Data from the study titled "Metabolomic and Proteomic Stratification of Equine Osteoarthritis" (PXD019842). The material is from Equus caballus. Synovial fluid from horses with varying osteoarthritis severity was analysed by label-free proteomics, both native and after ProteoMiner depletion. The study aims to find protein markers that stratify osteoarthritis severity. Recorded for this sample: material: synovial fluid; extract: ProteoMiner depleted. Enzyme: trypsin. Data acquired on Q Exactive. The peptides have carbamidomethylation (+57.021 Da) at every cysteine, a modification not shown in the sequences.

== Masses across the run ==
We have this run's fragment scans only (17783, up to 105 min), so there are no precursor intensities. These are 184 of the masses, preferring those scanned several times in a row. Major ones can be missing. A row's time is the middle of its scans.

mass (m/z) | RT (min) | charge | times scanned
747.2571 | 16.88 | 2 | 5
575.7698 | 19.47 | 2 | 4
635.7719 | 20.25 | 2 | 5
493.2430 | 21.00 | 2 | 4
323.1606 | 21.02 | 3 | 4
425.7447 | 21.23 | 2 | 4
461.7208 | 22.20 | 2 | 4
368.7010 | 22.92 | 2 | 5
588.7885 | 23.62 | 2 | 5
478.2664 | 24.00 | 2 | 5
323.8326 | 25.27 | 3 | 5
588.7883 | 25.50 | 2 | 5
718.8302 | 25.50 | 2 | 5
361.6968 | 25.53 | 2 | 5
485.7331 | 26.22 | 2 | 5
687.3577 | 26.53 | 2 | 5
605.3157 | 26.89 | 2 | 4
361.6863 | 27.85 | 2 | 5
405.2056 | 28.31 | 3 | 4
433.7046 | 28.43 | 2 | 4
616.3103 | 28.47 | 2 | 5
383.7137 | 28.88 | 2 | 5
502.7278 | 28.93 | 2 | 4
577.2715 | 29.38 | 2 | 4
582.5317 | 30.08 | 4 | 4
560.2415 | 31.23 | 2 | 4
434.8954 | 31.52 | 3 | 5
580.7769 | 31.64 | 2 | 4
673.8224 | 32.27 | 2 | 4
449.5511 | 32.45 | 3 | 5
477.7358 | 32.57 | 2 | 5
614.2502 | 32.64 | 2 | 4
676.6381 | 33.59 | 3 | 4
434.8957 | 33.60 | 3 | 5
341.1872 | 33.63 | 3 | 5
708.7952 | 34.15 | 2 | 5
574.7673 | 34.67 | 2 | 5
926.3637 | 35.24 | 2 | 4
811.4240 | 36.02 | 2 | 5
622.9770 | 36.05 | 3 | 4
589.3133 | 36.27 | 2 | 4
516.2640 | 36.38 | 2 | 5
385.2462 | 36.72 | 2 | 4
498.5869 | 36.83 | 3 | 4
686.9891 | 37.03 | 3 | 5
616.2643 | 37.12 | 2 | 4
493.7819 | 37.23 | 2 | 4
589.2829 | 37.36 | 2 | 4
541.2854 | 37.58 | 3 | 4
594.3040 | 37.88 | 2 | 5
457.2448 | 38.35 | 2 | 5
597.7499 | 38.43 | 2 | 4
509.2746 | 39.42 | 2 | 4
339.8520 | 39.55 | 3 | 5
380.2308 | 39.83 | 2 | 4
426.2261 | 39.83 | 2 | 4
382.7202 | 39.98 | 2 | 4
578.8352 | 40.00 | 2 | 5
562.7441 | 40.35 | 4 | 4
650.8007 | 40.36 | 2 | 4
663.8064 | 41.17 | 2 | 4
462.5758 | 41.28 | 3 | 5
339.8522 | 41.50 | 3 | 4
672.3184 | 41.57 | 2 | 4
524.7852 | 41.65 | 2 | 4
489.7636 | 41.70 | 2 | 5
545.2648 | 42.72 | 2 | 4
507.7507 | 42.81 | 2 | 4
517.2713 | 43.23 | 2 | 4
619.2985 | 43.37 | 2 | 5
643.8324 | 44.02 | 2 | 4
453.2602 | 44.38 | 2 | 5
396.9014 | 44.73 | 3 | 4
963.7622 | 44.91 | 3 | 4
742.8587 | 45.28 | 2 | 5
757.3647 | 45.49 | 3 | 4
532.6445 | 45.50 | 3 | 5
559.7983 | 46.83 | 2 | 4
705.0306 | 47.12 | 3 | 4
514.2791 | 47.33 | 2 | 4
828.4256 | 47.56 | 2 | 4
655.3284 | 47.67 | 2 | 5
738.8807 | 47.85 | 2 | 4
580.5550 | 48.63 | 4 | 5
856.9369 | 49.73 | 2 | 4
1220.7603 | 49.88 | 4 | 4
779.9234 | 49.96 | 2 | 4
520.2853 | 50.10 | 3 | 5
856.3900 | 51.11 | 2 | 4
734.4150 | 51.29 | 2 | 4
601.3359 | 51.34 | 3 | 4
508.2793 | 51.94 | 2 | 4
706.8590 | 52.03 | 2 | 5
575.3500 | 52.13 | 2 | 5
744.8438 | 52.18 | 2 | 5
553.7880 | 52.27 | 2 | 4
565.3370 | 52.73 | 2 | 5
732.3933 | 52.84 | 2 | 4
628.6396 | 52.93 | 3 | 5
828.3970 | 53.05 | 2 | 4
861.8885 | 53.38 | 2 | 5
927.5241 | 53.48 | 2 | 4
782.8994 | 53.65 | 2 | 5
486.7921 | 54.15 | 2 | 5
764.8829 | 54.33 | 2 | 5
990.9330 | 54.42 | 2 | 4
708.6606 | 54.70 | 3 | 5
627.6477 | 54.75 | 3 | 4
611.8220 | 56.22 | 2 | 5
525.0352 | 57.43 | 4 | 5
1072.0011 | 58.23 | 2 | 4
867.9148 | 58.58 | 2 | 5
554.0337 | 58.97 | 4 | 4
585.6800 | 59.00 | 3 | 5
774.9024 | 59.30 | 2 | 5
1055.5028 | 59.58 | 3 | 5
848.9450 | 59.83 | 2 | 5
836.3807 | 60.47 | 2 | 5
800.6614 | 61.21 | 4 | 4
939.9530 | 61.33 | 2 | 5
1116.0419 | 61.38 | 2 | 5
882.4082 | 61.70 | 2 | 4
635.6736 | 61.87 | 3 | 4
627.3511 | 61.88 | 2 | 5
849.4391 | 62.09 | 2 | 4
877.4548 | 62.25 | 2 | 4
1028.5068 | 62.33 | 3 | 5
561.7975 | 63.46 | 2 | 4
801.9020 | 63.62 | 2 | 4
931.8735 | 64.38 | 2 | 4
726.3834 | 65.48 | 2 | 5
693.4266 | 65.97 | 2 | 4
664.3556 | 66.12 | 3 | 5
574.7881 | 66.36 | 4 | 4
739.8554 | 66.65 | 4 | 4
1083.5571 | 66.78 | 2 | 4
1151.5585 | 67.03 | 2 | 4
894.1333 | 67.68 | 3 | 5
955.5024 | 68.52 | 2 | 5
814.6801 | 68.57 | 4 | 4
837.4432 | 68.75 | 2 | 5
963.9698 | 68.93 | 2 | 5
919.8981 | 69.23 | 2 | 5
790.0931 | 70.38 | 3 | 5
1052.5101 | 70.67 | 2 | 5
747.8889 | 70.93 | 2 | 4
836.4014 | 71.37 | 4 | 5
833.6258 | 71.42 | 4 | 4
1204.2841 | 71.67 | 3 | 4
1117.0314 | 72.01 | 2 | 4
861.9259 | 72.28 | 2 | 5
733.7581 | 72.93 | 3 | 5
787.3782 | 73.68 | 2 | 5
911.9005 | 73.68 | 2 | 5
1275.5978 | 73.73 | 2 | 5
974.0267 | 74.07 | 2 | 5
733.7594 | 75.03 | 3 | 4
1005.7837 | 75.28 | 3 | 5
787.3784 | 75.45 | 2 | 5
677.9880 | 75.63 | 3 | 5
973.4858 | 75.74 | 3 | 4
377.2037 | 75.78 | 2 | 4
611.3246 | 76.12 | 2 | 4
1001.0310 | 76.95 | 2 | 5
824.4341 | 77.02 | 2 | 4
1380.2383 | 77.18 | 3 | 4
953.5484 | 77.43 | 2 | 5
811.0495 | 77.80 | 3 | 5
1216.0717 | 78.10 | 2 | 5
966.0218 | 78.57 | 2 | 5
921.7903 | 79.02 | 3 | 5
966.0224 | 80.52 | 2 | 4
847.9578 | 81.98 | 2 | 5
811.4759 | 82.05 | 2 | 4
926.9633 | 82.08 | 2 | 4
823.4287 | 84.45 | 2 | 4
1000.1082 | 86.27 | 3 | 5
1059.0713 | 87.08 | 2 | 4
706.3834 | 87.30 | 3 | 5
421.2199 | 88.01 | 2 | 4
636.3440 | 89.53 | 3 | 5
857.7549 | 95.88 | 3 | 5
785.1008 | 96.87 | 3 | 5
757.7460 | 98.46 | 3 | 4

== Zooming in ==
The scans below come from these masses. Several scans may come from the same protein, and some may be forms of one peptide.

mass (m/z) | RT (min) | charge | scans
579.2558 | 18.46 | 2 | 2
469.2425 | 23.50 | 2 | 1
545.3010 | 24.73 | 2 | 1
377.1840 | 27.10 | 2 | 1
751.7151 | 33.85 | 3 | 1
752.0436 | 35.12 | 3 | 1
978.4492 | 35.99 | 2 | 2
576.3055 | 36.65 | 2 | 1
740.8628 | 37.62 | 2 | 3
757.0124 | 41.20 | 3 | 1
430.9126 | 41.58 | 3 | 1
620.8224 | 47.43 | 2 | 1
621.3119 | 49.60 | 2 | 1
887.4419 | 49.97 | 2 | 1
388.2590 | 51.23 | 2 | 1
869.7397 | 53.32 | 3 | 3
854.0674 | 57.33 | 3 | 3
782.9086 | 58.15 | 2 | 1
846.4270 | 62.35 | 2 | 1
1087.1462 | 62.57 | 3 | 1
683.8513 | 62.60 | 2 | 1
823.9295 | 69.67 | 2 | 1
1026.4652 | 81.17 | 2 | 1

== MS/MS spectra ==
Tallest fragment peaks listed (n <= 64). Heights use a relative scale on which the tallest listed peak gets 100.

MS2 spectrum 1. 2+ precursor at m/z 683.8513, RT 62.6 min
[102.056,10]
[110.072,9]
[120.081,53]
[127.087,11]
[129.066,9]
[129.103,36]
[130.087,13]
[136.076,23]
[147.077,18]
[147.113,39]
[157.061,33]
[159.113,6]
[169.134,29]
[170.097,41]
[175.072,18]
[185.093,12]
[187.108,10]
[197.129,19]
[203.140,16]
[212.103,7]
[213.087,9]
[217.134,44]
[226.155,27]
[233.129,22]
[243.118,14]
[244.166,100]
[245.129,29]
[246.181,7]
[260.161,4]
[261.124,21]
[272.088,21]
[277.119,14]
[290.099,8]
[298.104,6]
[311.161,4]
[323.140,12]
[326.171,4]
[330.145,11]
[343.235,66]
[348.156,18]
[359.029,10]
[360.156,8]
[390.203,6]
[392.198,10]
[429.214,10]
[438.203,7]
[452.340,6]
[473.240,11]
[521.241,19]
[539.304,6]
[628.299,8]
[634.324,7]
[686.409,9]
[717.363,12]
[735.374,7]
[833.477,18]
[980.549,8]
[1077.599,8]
Sequence: SSDPFFEITVPK [0.99]
From: Apolipoprotein B (APOB, A0A3Q2HRX3)
Annotated peaks:
147.113	y1
244.166	y2
343.235	y3
686.409	y6
833.477	y7
980.549	y8
1077.599	y9
539.304	y9^2
175.072	b2
290.099	b3
129.103	y1-H2O
130.087	y1-NH3
226.155	y2-H2O
157.061	b2-H2O
272.088	b3-H2O
147.077	a2
169.134	int(VP-CO)
185.093	int(DP-CO)
197.129	int(VP)
213.087	int(DP)
217.134	int(PF-CO)
245.129	int(PF)
277.119	int(FE)
360.156	int(DPF)
390.203	int(FEI)
392.198	int(PFF)
521.241	int(PFFE)
634.324	int(PFFEI)
735.374	int(PFFEIT)
102.056	immonium E
120.081	immonium F

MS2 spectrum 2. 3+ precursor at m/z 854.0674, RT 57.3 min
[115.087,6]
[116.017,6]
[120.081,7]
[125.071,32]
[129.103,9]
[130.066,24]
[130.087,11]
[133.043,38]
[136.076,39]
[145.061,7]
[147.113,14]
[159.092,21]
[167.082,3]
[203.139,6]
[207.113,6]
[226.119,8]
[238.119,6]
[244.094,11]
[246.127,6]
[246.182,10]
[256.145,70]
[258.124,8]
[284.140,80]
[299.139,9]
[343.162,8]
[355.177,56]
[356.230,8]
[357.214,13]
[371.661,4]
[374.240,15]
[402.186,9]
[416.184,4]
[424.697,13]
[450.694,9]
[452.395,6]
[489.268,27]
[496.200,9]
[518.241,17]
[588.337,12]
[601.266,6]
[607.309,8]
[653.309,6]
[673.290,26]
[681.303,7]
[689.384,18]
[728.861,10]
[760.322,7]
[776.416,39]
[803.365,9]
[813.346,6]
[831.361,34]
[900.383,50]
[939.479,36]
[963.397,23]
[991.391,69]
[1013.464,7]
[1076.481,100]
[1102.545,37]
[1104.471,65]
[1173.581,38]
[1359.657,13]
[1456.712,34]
Sequence: SGAGREDSACIPWAYYSTVDQVK [0.99]
From: Ceruloplasmin (CP, F6PQ46)
Annotated peaks:
147.113	y1
246.182	y2
374.240	y3
489.268	y4
588.337	y5
689.384	y6
776.416	y7
939.479	y8
1102.545	y9
1173.581	y10
1359.657	y11
1456.712	y12
728.861	y12^2
145.061	b2
673.290	b7
760.322	b8
831.361	b9
416.184	b9^2
991.391	b10
496.200	b10^2
1104.471	b11
601.266	b12^2
129.103	y1-H2O
130.087	y1-NH3
356.230	y3-H2O
357.214	y3-NH3
371.661	b8-H2O^2
813.346	b9-H2O
803.365	a9
963.397	a10
1076.481	a11
244.094	int(DQ)
256.145	int(PW-CO)
258.124	int(WA)
284.140	int(PW)
343.162	int(VDQ)
355.177	int(PWA)
518.241	int(PWAY)
681.303	int(PWAYY)
133.043	immonium C(cam)
136.076	immonium Y
159.092	immonium W

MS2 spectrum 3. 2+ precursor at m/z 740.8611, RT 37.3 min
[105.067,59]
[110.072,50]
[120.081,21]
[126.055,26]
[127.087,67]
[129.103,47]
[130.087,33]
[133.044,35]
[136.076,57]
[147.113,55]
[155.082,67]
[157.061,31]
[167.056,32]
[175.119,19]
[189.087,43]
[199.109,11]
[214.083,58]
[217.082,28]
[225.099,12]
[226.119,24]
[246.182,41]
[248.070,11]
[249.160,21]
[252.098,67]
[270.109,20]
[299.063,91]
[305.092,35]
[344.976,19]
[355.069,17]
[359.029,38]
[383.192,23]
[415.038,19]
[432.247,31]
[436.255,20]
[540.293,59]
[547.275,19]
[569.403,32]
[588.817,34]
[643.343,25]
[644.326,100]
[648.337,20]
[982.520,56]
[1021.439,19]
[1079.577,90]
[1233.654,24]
Sequence: SCGPPPQLPN[Deamidated]GEVK [0.98]
From: Complement factor H (CFH, F7E3H8)
Annotated peaks:
147.113	y1
246.182	y2
432.247	y4
547.275	y5
644.326	y6
982.520	y9
1079.577	y10
540.293	y10^2
588.817	y11^2
1233.654	y12
248.070	b2
305.092	b3
129.103	y1-H2O
130.087	y1-NH3
270.109	int(PN[Deamidated]G)
383.192	int(LPN[Deamidated]G)
436.255	int(PPQL)
648.337	int(PPQLPN[Deamidated])
133.044	immonium C(cam)

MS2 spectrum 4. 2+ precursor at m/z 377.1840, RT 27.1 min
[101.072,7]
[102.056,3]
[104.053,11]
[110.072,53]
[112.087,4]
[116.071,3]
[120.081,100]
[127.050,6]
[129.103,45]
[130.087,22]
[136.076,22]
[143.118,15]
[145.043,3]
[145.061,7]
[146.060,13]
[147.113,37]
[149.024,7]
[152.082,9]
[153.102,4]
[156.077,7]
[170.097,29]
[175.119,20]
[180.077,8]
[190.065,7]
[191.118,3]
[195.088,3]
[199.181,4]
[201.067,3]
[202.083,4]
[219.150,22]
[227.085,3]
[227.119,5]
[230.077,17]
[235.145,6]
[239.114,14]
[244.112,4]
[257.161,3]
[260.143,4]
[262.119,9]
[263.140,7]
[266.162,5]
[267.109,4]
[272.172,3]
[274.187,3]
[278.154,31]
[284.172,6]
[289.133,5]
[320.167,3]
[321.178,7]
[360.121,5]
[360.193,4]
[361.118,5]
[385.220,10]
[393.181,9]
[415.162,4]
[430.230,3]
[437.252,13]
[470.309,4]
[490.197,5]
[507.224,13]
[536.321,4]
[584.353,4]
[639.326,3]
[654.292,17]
Sequence: not identified

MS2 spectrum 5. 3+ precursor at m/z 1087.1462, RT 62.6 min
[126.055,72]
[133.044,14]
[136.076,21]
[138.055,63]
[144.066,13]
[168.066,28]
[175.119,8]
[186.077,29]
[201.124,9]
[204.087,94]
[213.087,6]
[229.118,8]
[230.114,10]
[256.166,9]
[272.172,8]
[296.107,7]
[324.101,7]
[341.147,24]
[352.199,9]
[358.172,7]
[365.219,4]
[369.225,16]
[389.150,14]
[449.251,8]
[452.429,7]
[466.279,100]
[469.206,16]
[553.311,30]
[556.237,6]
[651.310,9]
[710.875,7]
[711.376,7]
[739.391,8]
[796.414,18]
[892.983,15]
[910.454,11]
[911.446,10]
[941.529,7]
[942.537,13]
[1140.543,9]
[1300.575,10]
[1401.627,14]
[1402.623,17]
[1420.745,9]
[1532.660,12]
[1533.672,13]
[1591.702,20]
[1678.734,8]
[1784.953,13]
Sequence: VECYSGYSLPDQQSLMTCTENGWSPPPR [0.99]
From: Complement factor H (CFH, F7E3H8)
Annotated peaks:
175.119	y1
272.172	y2
369.225	y3
466.279	y4
553.311	y5
739.391	y6
796.414	y7
910.454	y8
1140.543	y10
1300.575	y11
1401.627	y12
1532.660	y13
229.118	b2
389.150	b3
352.199	y3-NH3
449.251	y4-NH3
201.124	a2
341.147	int(PDQ)
469.206	int(PDQQ)
556.237	int(PDQQS)
133.044	immonium C(cam)
136.076	immonium Y
1402.623	y12 M+1
1533.672	y13 M+1

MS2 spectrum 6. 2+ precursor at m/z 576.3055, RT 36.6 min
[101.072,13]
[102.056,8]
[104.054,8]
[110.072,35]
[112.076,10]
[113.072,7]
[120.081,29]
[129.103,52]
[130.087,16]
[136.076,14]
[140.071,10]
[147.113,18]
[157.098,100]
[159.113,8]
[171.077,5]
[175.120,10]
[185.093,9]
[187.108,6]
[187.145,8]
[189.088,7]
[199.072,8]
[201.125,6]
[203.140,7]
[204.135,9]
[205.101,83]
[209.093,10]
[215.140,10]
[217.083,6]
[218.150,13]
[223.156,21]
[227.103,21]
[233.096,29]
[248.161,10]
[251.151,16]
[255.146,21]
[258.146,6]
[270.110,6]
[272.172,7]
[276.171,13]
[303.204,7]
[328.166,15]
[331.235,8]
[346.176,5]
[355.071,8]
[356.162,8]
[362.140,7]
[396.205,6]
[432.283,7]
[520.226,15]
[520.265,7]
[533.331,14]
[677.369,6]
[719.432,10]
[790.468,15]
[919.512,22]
Sequence: TMEASVTTIAK [0.99]
From: Apolipoprotein B (APOB, A0A3Q2HRX3)
Annotated peaks:
147.113	y1
218.150	y2
331.235	y3
432.283	y4
533.331	y5
719.432	y7
790.468	y8
919.512	y9
233.096	b2
362.140	b3
129.103	y1-H2O
130.087	y1-NH3
201.125	y2-NH3
205.101	a2
258.146	int(ASV)
102.056	immonium E
104.054	immonium M

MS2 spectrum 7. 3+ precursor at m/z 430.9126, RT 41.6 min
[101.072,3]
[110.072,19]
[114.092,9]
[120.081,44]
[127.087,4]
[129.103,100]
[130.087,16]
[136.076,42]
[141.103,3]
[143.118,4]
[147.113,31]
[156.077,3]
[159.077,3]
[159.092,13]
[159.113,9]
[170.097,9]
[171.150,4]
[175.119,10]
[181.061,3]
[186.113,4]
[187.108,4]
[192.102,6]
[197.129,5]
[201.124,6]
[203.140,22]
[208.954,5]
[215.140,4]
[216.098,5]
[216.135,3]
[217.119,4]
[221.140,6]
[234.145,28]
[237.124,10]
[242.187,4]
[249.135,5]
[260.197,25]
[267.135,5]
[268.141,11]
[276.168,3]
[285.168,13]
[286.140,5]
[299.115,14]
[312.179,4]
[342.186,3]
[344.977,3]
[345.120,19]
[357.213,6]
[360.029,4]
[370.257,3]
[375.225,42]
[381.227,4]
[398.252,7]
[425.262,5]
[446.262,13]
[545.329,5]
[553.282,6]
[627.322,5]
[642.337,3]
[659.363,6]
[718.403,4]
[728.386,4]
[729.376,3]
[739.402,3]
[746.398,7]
Sequence: QRIFGGSVADIK [0.99]
From: Complement C1s subcomponent (C1S, A0A9L0SXE9)
Annotated peaks:
147.113	y1
260.197	y2
375.225	y3
446.262	y4
285.168	b2
398.252	b3
659.363	b6
746.398	b7
129.103	y1-H2O
130.087	y1-NH3
242.187	y2-H2O
357.213	y3-H2O
268.141	b2-NH3
381.227	b3-NH3
642.337	b6-NH3
728.386	b7-H2O
729.376	b7-NH3
101.072	a1
370.257	a3
718.403	a7
286.140	int(VAD)
120.081	immonium F

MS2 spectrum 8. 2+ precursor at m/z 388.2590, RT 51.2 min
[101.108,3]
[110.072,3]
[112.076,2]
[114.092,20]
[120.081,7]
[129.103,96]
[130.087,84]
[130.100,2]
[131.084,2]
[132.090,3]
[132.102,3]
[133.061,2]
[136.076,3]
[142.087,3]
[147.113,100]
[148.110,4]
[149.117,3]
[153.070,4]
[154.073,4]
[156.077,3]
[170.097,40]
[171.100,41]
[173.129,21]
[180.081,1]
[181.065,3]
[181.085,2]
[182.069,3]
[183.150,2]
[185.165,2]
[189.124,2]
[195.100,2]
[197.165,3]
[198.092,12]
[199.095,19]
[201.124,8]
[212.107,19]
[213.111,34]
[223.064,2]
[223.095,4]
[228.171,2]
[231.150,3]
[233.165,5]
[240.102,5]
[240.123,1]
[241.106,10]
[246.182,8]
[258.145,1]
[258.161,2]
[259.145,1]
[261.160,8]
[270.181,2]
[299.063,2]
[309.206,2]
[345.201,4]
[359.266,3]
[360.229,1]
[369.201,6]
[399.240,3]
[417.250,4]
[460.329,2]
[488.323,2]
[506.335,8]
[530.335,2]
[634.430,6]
Sequence: IFVGLVK [0.95]
From: Cytoplasmic dynein 2 heavy chain 1 (DYNC2H1, A0A9L0R1K6)
Annotated peaks:
147.113	y1
246.182	y2
359.266	y3
261.160	b2
360.229	b3
417.250	b4
530.335	b5
129.103	y1-H2O
130.087	y1-NH3
228.171	y2-H2O
399.240	b4-H2O
233.165	a2
270.181	int(VGL)
101.108	immonium K
120.081	immonium F

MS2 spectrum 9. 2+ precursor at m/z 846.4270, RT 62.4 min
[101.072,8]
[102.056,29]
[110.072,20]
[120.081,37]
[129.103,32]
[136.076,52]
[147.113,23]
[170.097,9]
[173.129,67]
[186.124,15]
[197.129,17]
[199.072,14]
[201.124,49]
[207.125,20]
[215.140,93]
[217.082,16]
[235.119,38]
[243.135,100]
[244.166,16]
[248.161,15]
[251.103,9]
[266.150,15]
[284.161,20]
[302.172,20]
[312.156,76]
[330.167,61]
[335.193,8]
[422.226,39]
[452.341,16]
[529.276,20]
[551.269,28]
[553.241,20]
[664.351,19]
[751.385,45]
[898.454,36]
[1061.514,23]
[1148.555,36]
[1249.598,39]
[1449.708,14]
Sequence: LESLTSYFSIESSTK [0.99]
From: Apolipoprotein B (APOB, A0A3Q2HRX3)
Annotated peaks:
147.113	y1
248.161	y2
335.193	y3
422.226	y4
551.269	y5
664.351	y6
751.385	y7
898.454	y8
1061.514	y9
1148.555	y10
1249.598	y11
1449.708	y13
243.135	b2
330.167	b3
129.103	y1-H2O
312.156	b3-H2O
215.140	a2
302.172	a3
173.129	int(SL-CO)
199.072	int(ES-H2O)
201.124	int(SL)
217.082	int(ES)
251.103	int(SY)
102.056	immonium E
120.081	immonium F
136.076	immonium Y

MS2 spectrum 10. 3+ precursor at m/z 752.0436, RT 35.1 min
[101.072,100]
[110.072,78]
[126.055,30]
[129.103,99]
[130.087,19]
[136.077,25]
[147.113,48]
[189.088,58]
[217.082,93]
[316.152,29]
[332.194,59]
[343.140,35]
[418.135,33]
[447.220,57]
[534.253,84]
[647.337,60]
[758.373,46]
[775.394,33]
Sequence: SEVQVHSGSLQNNVQLSN[Deamidated]GQK [0.90]
From: Apolipoprotein B (APOB, A0A3Q2HRX3)
Annotated peaks:
147.113	y1
332.194	y3
447.220	y4
534.253	y5
647.337	y6
775.394	y7
217.082	b2
316.152	b3
129.103	y1-H2O
130.087	y1-NH3
758.373	y7-NH3
189.088	a2
101.072	immonium Q
110.072	immonium H

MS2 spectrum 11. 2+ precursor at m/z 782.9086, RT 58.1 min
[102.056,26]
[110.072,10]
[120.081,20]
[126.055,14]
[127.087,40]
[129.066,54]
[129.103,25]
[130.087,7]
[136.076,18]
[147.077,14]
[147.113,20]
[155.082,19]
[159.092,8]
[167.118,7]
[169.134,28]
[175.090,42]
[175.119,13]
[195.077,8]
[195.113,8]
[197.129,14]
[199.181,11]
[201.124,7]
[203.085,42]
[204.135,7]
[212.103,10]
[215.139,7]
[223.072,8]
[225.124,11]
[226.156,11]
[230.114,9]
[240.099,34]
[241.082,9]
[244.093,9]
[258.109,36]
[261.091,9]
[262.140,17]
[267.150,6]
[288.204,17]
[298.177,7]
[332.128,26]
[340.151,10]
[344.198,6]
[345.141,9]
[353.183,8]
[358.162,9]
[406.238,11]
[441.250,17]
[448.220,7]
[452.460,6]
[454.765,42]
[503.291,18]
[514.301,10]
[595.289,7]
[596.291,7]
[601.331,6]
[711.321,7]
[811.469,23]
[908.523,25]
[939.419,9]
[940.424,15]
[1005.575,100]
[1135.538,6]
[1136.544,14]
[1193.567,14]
Sequence: AMELDPPPLSPELR [0.99]
From: Peptidoglycan recognition protein 2 (A0A3Q2HAH3)
Annotated peaks:
175.119	y1
288.204	y2
514.301	y4
601.331	y5
811.469	y7
406.238	y7^2
908.523	y8
454.765	y8^2
1005.575	y9
503.291	y9^2
203.085	b2
332.128	b3
175.090	a2
298.177	int(PLS)
340.151	int(ELD-H2O)
358.162	int(ELD)
102.056	immonium E
Probable second peptide in the scan: EQLGPVTQDFWDK/2 at m/z 781.88, with y1 147.113, b2 258.109, y2 262.140, y3 448.220, y4 595.289, y7 939.419, y9 1135.538

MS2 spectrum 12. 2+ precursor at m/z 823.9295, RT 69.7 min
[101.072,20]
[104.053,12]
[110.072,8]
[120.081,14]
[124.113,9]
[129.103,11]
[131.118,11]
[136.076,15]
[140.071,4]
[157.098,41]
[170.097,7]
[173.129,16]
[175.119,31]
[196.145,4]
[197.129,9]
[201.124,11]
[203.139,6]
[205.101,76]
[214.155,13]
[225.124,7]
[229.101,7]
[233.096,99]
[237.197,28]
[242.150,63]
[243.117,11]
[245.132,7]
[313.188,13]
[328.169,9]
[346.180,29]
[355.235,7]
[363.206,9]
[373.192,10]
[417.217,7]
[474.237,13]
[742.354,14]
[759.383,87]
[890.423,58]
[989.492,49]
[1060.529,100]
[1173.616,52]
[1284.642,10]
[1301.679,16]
Sequence: TMLQIAVMPMLNER [0.99]
From: Phospholipid transfer protein (PLTP, F7CR03)
Annotated peaks:
175.119	y1
759.383	y6
890.423	y7
989.492	y8
1060.529	y9
1173.616	y10
1301.679	y11
233.096	b2
346.180	b3
474.237	b4
742.354	y6-NH3
1284.642	y11-NH3
328.169	b3-H2O
205.101	a2
214.155	int(LQ-CO)
229.101	int(MP)
242.150	int(LQ)
245.132	int(ML)
313.188	int(QIA)
355.235	int(LQI)
373.192	int(MLQ)
101.072	immonium Q
104.053	immonium M

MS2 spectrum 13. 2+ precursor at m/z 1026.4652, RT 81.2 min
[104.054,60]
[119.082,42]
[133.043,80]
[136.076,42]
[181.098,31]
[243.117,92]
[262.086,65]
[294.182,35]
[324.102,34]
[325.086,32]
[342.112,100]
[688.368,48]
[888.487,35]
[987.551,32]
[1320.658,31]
Sequence: PTLYNVSLVMSDMASTCY [0.90]
From: Ig mu chain C region (IGHM, A0A9L0S925)
Annotated peaks:
342.112	y2
688.368	b6
888.487	b8
987.551	b9
1320.658	b12
324.102	y2-H2O
181.098	b2-H2O
294.182	b3-H2O
262.086	int(TC)
104.054	immonium M
133.043	immonium C(cam)
136.076	immonium Y

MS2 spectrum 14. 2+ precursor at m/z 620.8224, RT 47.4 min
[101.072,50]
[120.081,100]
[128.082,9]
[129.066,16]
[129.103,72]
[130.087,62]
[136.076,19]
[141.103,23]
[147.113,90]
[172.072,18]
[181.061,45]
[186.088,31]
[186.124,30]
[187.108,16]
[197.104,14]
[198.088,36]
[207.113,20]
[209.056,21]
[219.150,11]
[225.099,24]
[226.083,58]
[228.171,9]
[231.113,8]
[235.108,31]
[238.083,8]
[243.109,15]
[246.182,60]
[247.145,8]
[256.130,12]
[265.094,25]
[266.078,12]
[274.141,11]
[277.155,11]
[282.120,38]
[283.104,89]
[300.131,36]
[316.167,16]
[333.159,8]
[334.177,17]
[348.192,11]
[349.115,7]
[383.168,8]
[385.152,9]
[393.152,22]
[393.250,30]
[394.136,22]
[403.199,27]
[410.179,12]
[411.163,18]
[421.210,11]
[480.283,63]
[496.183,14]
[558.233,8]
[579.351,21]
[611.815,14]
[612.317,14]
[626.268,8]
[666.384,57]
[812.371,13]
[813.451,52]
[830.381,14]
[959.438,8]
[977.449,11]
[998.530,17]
Sequence: QNGQFSVSFVK [0.99]
From: Alpha-2-HS-glycoprotein (AHSG, A0A5F5Q0V8)
Annotated peaks:
147.113	y1
246.182	y2
393.250	y3
480.283	y4
579.351	y5
666.384	y6
813.451	y7
998.530	y9
243.109	b2
300.131	b3
129.103	y1-H2O
130.087	y1-NH3
228.171	y2-H2O
225.099	b2-H2O
226.083	b2-NH3
282.120	b3-H2O
283.104	b3-NH3
410.179	b4-H2O
411.163	b4-NH3
558.233	b5-NH3
830.381	b8-H2O
977.449	b9-H2O
101.072	a1
611.815	precursor-H2O^2
172.072	int(NG)
186.088	int(GQ)
187.108	int(SV)
207.113	int(FS-CO)
219.150	int(FV-CO)
235.108	int(FS)
247.145	int(FV)
256.130	int(SVS-H2O)
274.141	int(SVS)
316.167	int(FSV-H2O)
333.159	int(GQF)
334.177	int(FSV)
421.210	int(FSVS)
120.081	immonium F
612.317	precursor-H2O^2 M+1

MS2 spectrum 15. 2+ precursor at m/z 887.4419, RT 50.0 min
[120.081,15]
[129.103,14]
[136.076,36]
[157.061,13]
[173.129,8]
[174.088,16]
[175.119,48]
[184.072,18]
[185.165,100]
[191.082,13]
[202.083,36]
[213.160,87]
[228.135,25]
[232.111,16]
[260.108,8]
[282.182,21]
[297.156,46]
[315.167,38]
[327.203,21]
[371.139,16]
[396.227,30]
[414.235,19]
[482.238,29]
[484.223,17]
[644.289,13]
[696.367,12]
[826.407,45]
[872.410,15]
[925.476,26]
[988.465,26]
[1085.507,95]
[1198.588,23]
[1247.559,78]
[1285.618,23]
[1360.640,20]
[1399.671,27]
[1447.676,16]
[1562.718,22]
Sequence: no reliable match

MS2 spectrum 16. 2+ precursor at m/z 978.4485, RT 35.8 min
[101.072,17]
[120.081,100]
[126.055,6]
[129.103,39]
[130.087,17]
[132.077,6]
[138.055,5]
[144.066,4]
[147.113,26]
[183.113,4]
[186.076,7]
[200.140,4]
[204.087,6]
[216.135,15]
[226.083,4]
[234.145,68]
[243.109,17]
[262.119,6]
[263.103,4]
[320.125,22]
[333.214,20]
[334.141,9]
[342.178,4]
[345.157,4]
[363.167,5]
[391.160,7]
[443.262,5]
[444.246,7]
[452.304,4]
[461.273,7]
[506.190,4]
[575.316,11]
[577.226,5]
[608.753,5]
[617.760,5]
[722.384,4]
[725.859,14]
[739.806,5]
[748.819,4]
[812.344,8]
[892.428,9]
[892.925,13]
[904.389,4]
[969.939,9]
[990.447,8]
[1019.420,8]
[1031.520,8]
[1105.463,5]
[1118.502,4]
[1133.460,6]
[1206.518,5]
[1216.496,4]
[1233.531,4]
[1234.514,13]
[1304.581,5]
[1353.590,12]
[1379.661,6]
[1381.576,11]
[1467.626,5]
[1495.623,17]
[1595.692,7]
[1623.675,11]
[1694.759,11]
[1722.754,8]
Sequence: GDFADAGNRDNTFNQVSK [0.99]
From: Fibrinogen alpha chain (FGA, A0A3Q2HTG2)
Annotated peaks:
147.113	y1
234.145	y2
333.214	y3
461.273	y4
575.316	y5
722.384	y6
1379.661	y12
725.859	y13^2
892.428	y16^2
320.125	b3
391.160	b4
506.190	b5
577.226	b6
904.389	b9
1019.420	b10
1133.460	b11
1234.514	b12
617.760	b12^2
1381.576	b13
1495.623	b14
1623.675	b15
812.344	b15^2
1722.754	b16
129.103	y1-H2O
130.087	y1-NH3
216.135	y2-H2O
443.262	y4-H2O
444.246	y4-NH3
1216.496	b12-H2O
608.753	b12-H2O^2
739.806	b14-NH3^2
363.167	a4
1105.463	a11
1206.518	a12
1353.590	a13
1467.626	a14
1595.692	a15
1694.759	a16
969.939	precursor-NH3^2
243.109	int(NQ)
262.119	int(FN)
263.103	int(DF)
334.141	int(DFA)
342.178	int(NQV)
101.072	immonium Q
120.081	immonium F
892.925	y16^2 M+1

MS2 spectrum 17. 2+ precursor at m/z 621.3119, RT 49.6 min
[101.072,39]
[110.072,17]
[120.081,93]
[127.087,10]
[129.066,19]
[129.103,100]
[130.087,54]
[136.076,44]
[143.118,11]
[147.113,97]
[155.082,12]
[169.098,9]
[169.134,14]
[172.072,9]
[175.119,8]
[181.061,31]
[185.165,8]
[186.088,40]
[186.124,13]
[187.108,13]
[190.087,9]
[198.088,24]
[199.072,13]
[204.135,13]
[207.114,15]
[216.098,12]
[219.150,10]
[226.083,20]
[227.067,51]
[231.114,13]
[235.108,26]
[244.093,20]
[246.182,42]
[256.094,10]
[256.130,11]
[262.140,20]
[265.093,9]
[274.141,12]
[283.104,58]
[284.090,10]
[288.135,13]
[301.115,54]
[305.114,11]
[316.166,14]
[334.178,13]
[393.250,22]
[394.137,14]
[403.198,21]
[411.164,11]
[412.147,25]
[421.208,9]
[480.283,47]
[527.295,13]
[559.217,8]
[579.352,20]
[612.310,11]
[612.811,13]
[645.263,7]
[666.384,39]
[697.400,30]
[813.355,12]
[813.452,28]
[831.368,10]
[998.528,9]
Against scan 14, the neutral mass is about 0.98 Da heavier. The peaks in common include that scan's y1, y2, y3, y4, y5, y6, y7 and y9. Moved by the same mass: that scan's b2 to 244.093, b3 to 301.115.
Sequence: QN[Deamidated]GQFSVSFVK [0.99]
From: Alpha-2-HS-glycoprotein (AHSG, A0A5F5Q0V8)
Annotated peaks:
147.113	y1
246.182	y2
393.250	y3
480.283	y4
579.352	y5
666.384	y6
813.452	y7
998.528	y9
244.093	b2
301.115	b3
129.103	y1-H2O
130.087	y1-NH3
226.083	b2-H2O
227.067	b2-NH3
283.104	b3-H2O
284.090	b3-NH3
411.164	b4-H2O
412.147	b4-NH3
559.217	b5-NH3
645.263	b6-H2O
831.368	b8-H2O
101.072	a1
216.098	a2
612.310	precursor-H2O^2
169.098	int(SV-H2O)
186.088	int(GQ)
187.108	int(SV)
207.114	int(FS-CO)
235.108	int(FS)
256.130	int(SVS-H2O)
274.141	int(SVS)
316.166	int(FSV-H2O)
334.178	int(FSV)
421.208	int(FSVS)
120.081	immonium F
612.811	precursor-H2O^2 M+1

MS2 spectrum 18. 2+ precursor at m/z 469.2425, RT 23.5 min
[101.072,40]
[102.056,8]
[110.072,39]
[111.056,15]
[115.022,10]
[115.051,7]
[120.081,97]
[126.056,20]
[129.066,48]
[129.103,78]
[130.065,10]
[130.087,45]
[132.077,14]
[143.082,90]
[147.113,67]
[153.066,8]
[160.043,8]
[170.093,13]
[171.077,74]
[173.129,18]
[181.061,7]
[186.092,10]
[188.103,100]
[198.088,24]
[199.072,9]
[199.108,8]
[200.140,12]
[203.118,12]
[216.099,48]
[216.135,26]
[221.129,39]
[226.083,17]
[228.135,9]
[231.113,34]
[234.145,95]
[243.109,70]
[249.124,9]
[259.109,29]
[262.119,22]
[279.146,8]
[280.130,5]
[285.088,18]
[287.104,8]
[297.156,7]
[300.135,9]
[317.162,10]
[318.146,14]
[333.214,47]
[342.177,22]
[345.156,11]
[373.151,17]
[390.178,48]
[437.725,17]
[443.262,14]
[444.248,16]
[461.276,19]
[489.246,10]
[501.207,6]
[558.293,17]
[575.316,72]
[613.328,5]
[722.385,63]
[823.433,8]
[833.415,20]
Against scan 16, this peptide measures about 1018.41 Da lighter. Recurring here: that scan's y1, y2, y3, y4, y5 and y6. Moved by the same mass: that scan's b12 to 216.099 (b2 here).
Sequence: NTFNQVSK [0.99]
From: Fibrinogen alpha chain (FGA, A0A3Q2HTG2)
Annotated peaks:
147.113	y1
234.145	y2
333.214	y3
461.276	y4
575.316	y5
722.385	y6
823.433	y7
216.099	b2
129.103	y1-H2O
130.087	y1-NH3
216.135	y2-H2O
443.262	y4-H2O
444.248	y4-NH3
558.293	y5-NH3
198.088	b2-H2O
199.072	b2-NH3
345.156	b3-H2O
188.103	a2
200.140	int(QV-CO)
221.129	int(TF-CO)
228.135	int(QV)
231.113	int(TF-H2O)
243.109	int(NQ)
249.124	int(TF)
262.119	int(FN)
342.177	int(NQV)
390.178	int(FNQ)
489.246	int(FNQV)
101.072	immonium Q
120.081	immonium F

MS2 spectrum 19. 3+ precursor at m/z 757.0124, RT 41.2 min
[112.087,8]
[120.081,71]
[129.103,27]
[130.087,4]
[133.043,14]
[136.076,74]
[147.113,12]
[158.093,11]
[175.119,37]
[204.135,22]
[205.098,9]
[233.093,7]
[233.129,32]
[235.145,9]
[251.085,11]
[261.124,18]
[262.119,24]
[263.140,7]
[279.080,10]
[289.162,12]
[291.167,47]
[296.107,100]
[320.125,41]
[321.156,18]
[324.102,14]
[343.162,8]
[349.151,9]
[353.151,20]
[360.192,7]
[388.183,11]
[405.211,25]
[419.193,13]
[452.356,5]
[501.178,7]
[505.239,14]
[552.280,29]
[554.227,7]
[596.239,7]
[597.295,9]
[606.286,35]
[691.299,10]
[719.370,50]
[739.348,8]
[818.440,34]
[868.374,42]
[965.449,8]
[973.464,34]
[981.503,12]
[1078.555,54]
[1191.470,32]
Sequence: CYPRNPCQDPYVLTSENR [0.99]
From: EGF-containing fibulin-like extracellular matrix protein 1 (EFEMP1, F6PVG3)
Annotated peaks:
175.119	y1
289.162	y2
505.239	y4
606.286	y5
719.370	y6
360.192	y6^2
818.440	y7
981.503	y8
1078.555	y9
597.295	y10^2
973.464	y16^2
324.102	b2
691.299	b5
1191.470	b9
596.239	b9^2
158.093	y1-NH3
133.043	a1
296.107	a2
233.129	int(YP-CO)
235.145	int(YV-CO)
261.124	int(YP)
263.140	int(YV)
501.178	int(PCQD)
112.087	immonium R-NH3
136.076	immonium Y

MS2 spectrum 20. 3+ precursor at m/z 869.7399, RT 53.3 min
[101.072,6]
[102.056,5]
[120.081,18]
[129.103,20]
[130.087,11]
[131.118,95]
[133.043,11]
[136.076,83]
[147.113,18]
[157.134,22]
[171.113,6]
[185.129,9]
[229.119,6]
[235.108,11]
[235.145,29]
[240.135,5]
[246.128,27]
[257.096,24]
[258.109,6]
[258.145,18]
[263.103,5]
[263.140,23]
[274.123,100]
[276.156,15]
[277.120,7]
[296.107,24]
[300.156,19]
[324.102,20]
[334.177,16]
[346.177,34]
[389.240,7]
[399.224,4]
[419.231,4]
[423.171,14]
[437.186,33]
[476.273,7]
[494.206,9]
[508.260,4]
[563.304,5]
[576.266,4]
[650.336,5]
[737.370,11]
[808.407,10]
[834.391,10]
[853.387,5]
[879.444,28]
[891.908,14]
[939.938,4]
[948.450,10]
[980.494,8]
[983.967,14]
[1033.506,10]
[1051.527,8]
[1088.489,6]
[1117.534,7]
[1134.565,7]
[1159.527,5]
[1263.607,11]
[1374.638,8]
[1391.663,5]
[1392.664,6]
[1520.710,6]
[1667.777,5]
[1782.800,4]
Sequence: not identified

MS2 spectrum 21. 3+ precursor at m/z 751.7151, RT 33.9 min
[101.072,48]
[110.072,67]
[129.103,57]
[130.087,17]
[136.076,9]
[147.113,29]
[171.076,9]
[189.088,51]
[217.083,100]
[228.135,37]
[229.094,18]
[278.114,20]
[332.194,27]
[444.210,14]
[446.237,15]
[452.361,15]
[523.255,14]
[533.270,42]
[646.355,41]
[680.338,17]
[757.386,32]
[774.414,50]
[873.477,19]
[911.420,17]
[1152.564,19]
Relative to scan 10, this peptide measures about 0.99 Da lighter. Shared peaks include that scan's b2, y1 and y3. Shifted by that mass: that scan's y4 to 446.237, y5 to 533.270, y6 to 646.355, y7 to 774.414.
Sequence: SEVQVHSGSLQNNVQLSNGQK [0.99]
From: Apolipoprotein B (APOB, A0A3Q2HRX3)
Annotated peaks:
147.113	y1
332.194	y3
446.237	y4
533.270	y5
646.355	y6
774.414	y7
873.477	y8
217.083	b2
444.210	b4
680.338	b6
911.420	b9
1152.564	b11
129.103	y1-H2O
130.087	y1-NH3
757.386	y7-NH3
189.088	a2
228.135	int(VQ)
229.094	int(NN)
101.072	immonium Q
110.072	immonium H

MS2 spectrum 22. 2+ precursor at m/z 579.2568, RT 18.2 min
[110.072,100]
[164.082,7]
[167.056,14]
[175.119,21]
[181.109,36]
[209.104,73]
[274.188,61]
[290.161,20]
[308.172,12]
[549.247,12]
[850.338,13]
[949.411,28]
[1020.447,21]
Sequence: HAVEGDCDVR [0.99]
From: Alpha-2-HS-glycoprotein (AHSG, A0A5F5Q0V8)
Annotated peaks:
175.119	y1
274.188	y2
549.247	y4
850.338	y7
949.411	y8
1020.447	y9
209.104	b2
308.172	b3
290.161	b3-H2O
181.109	a2
110.072	immonium H

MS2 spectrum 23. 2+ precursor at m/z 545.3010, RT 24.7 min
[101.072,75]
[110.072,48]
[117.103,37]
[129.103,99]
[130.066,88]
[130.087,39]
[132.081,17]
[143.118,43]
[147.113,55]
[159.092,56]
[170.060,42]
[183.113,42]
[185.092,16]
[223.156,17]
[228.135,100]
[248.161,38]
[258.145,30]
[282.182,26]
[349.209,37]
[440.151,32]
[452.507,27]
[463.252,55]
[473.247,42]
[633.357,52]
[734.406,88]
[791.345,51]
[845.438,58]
Sequence: GAVQTGINTTK [0.99]
From: Perilipin-4 (PLIN4, A0A3Q2LFC7)
Annotated peaks:
147.113	y1
248.161	y2
349.209	y3
463.252	y4
633.357	y6
734.406	y7
228.135	b3
129.103	y1-H2O
130.087	y1-NH3
845.438	y8-NH3
101.072	a2

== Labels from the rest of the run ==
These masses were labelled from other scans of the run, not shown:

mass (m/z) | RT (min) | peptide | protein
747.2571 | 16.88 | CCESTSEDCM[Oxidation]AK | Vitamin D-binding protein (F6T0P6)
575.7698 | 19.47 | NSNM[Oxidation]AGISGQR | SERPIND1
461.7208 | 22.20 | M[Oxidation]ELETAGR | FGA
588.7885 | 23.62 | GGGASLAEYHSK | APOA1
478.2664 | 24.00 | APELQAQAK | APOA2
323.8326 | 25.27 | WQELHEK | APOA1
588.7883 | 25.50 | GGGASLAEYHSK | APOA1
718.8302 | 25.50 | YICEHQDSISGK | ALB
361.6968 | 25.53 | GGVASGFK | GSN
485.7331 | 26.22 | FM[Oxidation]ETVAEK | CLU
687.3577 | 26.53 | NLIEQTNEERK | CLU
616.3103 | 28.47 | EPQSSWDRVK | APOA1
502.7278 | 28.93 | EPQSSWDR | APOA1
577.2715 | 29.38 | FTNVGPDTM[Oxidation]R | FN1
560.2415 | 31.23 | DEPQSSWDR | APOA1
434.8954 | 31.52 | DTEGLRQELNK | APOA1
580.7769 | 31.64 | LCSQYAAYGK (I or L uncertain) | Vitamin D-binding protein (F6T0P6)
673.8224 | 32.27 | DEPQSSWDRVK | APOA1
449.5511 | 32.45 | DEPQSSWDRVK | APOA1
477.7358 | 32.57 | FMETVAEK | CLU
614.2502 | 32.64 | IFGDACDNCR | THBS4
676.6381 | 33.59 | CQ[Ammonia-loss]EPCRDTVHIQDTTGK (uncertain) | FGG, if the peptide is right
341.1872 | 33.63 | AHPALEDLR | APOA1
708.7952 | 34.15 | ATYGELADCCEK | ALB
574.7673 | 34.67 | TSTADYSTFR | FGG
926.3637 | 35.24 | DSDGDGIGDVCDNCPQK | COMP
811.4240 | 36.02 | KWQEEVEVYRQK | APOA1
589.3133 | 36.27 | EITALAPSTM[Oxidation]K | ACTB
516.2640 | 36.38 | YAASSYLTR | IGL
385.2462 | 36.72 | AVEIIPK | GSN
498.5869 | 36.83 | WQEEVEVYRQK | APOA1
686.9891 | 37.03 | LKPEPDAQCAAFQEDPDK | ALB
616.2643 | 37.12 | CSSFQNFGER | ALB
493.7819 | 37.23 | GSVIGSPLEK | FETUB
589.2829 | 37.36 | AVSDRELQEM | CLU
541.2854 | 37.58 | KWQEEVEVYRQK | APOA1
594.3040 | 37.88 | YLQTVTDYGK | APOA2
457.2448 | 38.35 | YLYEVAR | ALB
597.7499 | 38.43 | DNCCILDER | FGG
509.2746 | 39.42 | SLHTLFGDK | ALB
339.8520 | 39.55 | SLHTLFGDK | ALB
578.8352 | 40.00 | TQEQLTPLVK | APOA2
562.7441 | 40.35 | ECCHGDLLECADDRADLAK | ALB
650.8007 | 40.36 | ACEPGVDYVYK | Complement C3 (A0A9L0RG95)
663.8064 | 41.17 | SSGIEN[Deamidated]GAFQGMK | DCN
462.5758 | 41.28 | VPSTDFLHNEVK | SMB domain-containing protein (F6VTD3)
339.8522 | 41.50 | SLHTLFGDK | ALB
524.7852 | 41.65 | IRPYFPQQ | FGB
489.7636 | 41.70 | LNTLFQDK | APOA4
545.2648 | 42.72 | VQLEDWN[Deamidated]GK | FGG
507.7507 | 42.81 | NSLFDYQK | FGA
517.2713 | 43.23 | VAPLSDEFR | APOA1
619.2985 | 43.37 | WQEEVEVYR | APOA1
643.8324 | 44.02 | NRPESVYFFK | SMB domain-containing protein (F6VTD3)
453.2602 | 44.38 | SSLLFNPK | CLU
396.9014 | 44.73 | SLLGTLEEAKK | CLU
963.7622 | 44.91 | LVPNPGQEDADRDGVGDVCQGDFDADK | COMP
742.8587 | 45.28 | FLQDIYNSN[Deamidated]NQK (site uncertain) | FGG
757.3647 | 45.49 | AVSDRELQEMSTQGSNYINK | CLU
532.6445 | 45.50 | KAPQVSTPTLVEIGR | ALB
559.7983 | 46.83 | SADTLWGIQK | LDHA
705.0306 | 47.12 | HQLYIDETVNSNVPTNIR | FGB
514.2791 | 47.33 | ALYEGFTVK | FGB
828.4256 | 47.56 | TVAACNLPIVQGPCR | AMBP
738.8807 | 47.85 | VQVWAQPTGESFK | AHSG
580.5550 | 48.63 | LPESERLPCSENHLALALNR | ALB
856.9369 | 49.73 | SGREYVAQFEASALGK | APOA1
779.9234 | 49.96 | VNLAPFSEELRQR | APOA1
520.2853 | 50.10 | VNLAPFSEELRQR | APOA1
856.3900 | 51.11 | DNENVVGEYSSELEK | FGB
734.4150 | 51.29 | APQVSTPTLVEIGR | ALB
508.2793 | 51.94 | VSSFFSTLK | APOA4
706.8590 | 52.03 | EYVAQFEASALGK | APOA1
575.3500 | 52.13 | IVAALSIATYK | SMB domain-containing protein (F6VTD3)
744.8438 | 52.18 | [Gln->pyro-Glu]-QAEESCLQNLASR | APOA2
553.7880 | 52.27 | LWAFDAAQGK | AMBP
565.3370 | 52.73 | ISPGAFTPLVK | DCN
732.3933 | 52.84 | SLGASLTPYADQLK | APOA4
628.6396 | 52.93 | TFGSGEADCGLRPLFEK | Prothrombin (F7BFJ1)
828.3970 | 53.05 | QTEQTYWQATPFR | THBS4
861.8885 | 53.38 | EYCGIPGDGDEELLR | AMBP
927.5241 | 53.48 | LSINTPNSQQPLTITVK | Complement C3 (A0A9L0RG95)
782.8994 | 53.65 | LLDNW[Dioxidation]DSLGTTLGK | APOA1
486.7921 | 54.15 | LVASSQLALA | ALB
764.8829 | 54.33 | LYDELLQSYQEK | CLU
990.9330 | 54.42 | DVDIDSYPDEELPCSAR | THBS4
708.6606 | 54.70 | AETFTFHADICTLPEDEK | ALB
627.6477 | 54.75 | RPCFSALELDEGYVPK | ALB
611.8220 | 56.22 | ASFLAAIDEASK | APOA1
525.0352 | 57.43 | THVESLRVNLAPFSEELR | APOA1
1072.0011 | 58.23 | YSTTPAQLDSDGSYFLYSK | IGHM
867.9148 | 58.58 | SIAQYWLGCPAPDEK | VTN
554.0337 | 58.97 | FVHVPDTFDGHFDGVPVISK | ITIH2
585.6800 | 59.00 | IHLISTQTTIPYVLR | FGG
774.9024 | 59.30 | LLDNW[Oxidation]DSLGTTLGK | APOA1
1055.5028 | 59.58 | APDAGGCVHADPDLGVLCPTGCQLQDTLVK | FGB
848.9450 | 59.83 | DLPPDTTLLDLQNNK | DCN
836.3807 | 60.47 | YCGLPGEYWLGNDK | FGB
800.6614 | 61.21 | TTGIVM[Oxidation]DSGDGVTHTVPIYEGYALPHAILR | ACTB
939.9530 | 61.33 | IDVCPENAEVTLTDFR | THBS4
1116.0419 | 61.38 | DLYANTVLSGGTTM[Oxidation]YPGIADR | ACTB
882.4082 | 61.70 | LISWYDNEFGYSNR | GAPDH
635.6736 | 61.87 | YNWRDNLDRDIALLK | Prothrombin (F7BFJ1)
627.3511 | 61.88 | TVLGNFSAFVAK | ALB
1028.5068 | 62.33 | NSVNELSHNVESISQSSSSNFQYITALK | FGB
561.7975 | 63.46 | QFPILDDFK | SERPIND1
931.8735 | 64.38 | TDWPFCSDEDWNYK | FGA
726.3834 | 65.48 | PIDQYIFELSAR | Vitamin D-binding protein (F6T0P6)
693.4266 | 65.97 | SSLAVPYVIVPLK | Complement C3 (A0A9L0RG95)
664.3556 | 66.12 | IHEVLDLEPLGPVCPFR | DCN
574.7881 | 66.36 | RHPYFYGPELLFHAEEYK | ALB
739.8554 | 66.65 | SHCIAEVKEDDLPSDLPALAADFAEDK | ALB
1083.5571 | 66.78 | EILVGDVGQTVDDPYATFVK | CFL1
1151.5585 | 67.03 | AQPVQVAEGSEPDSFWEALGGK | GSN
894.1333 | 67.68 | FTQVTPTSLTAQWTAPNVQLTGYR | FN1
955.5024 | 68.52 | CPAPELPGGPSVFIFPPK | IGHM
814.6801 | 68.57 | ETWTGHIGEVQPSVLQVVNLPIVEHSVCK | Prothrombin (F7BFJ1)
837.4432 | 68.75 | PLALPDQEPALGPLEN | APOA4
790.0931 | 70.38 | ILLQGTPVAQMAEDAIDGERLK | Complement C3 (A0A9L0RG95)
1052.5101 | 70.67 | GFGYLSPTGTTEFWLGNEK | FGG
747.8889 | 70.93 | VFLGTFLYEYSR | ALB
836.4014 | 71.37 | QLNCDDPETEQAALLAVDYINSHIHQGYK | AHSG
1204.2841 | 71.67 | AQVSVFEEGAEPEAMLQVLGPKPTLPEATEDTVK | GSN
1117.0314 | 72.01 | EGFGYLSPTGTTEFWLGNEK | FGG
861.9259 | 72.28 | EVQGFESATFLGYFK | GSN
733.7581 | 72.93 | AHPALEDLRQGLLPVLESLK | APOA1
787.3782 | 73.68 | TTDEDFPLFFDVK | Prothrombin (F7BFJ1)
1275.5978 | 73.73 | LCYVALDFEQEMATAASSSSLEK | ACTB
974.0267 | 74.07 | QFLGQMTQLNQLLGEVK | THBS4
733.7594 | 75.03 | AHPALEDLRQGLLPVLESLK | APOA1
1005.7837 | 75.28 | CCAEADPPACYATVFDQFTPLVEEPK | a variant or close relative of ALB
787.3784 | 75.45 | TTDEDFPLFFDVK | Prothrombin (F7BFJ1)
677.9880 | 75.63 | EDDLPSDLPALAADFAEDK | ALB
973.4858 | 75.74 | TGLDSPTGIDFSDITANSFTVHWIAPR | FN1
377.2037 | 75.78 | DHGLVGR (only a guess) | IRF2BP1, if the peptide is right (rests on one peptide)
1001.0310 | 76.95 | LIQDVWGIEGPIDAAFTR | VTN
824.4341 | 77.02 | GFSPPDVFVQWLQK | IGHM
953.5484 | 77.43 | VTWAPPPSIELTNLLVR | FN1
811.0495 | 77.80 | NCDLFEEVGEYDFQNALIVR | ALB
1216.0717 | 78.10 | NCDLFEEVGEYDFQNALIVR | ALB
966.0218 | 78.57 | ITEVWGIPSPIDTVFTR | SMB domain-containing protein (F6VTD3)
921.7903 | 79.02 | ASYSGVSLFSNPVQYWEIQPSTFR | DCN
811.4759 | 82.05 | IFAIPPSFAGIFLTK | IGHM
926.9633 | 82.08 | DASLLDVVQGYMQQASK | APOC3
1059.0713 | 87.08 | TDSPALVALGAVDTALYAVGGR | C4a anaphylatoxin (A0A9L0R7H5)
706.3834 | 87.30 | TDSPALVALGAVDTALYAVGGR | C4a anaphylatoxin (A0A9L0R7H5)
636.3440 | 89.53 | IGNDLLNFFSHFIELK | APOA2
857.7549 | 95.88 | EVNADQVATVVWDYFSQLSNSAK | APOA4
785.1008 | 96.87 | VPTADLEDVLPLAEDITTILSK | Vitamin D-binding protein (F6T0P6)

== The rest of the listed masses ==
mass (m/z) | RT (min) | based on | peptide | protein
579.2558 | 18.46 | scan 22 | HAVEGDCDVR | AHSG
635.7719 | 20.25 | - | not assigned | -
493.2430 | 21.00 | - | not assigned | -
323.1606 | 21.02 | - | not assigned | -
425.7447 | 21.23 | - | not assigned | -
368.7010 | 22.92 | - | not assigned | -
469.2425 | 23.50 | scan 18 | NTFNQVSK | FGA
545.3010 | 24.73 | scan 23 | GAVQTGINTTK | PLIN4
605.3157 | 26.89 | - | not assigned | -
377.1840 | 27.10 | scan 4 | not assigned | -
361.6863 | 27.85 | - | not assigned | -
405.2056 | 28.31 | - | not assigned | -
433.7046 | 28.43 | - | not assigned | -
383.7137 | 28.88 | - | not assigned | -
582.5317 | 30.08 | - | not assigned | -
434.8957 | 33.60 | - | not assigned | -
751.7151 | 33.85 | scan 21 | SEVQVHSGSLQNNVQLSNGQK | APOB
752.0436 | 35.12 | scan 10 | SEVQVHSGSLQNNVQLSN[Deamidated]GQK | APOB
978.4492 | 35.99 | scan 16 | GDFADAGNRDNTFNQVSK | FGA
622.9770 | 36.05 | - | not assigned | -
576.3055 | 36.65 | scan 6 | TMEASVTTIAK | APOB
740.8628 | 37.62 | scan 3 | SCGPPPQLPN[Deamidated]GEVK | CFH
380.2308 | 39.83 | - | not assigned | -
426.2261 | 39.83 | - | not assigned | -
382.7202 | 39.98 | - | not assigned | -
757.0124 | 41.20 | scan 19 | CYPRNPCQDPYVLTSENR | EFEMP1
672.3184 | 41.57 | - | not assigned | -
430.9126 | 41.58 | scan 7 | QRIFGGSVADIK | C1S
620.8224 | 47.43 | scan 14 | QNGQFSVSFVK | AHSG
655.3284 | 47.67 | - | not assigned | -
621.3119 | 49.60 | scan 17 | QN[Deamidated]GQFSVSFVK | AHSG
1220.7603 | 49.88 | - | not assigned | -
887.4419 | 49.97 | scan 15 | not assigned | -
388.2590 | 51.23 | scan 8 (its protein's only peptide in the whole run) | IFVGLVK | DYNC2H1 (rests on one peptide)
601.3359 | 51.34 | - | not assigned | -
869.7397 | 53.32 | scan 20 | not assigned | -
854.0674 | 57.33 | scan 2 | SGAGREDSACIPWAYYSTVDQVK | Ceruloplasmin (F6PQ46)
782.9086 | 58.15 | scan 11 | AMELDPPPLSPELR | Peptidoglycan recognition protein 2 (A0A3Q2HAH3)
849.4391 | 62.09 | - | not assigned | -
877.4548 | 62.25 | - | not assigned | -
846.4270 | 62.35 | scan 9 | LESLTSYFSIESSTK | APOB
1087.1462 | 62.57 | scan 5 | VECYSGYSLPDQQSLMTCTENGWSPPPR | CFH
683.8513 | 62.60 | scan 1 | SSDPFFEITVPK | APOB
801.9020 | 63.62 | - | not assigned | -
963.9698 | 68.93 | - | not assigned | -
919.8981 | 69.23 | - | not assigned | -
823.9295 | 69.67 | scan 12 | TMLQIAVMPMLNER | PLTP
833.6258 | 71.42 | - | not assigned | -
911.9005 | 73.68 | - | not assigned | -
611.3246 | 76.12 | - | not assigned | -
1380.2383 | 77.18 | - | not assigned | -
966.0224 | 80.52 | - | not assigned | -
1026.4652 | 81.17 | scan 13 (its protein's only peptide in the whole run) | PTLYNVSLVMSDMASTCY | IGHM (rests on one peptide)
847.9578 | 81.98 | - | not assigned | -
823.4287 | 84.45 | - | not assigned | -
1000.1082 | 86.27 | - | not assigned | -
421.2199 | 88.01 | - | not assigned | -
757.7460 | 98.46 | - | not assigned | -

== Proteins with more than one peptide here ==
- Scans 1, 6, 9, 10 and 21: 4 peptides of Apolipoprotein B (APOB, A0A3Q2HRX3). These scans cover residues 3412-3422, 3475-3489, 3627-3647 and 3798-3809 of its 4562 residues.
- Scans 3 and 5: 2 peptides of Complement factor H (CFH, F7E3H8). These scans cover residues 422-449 and 637-650 of its 1192 residues.
- Scans 14, 17 and 22: 2 peptides of Alpha-2-HS-glycoprotein (AHSG, A0A5F5Q0V8). These scans cover residues 107-116 and 120-130 of its 363 residues.
- Scans 16 and 18: 2 peptides of Fibrinogen alpha chain (FGA, A0A3Q2HTG2). These scans cover residues 112-129 of its 733 residues.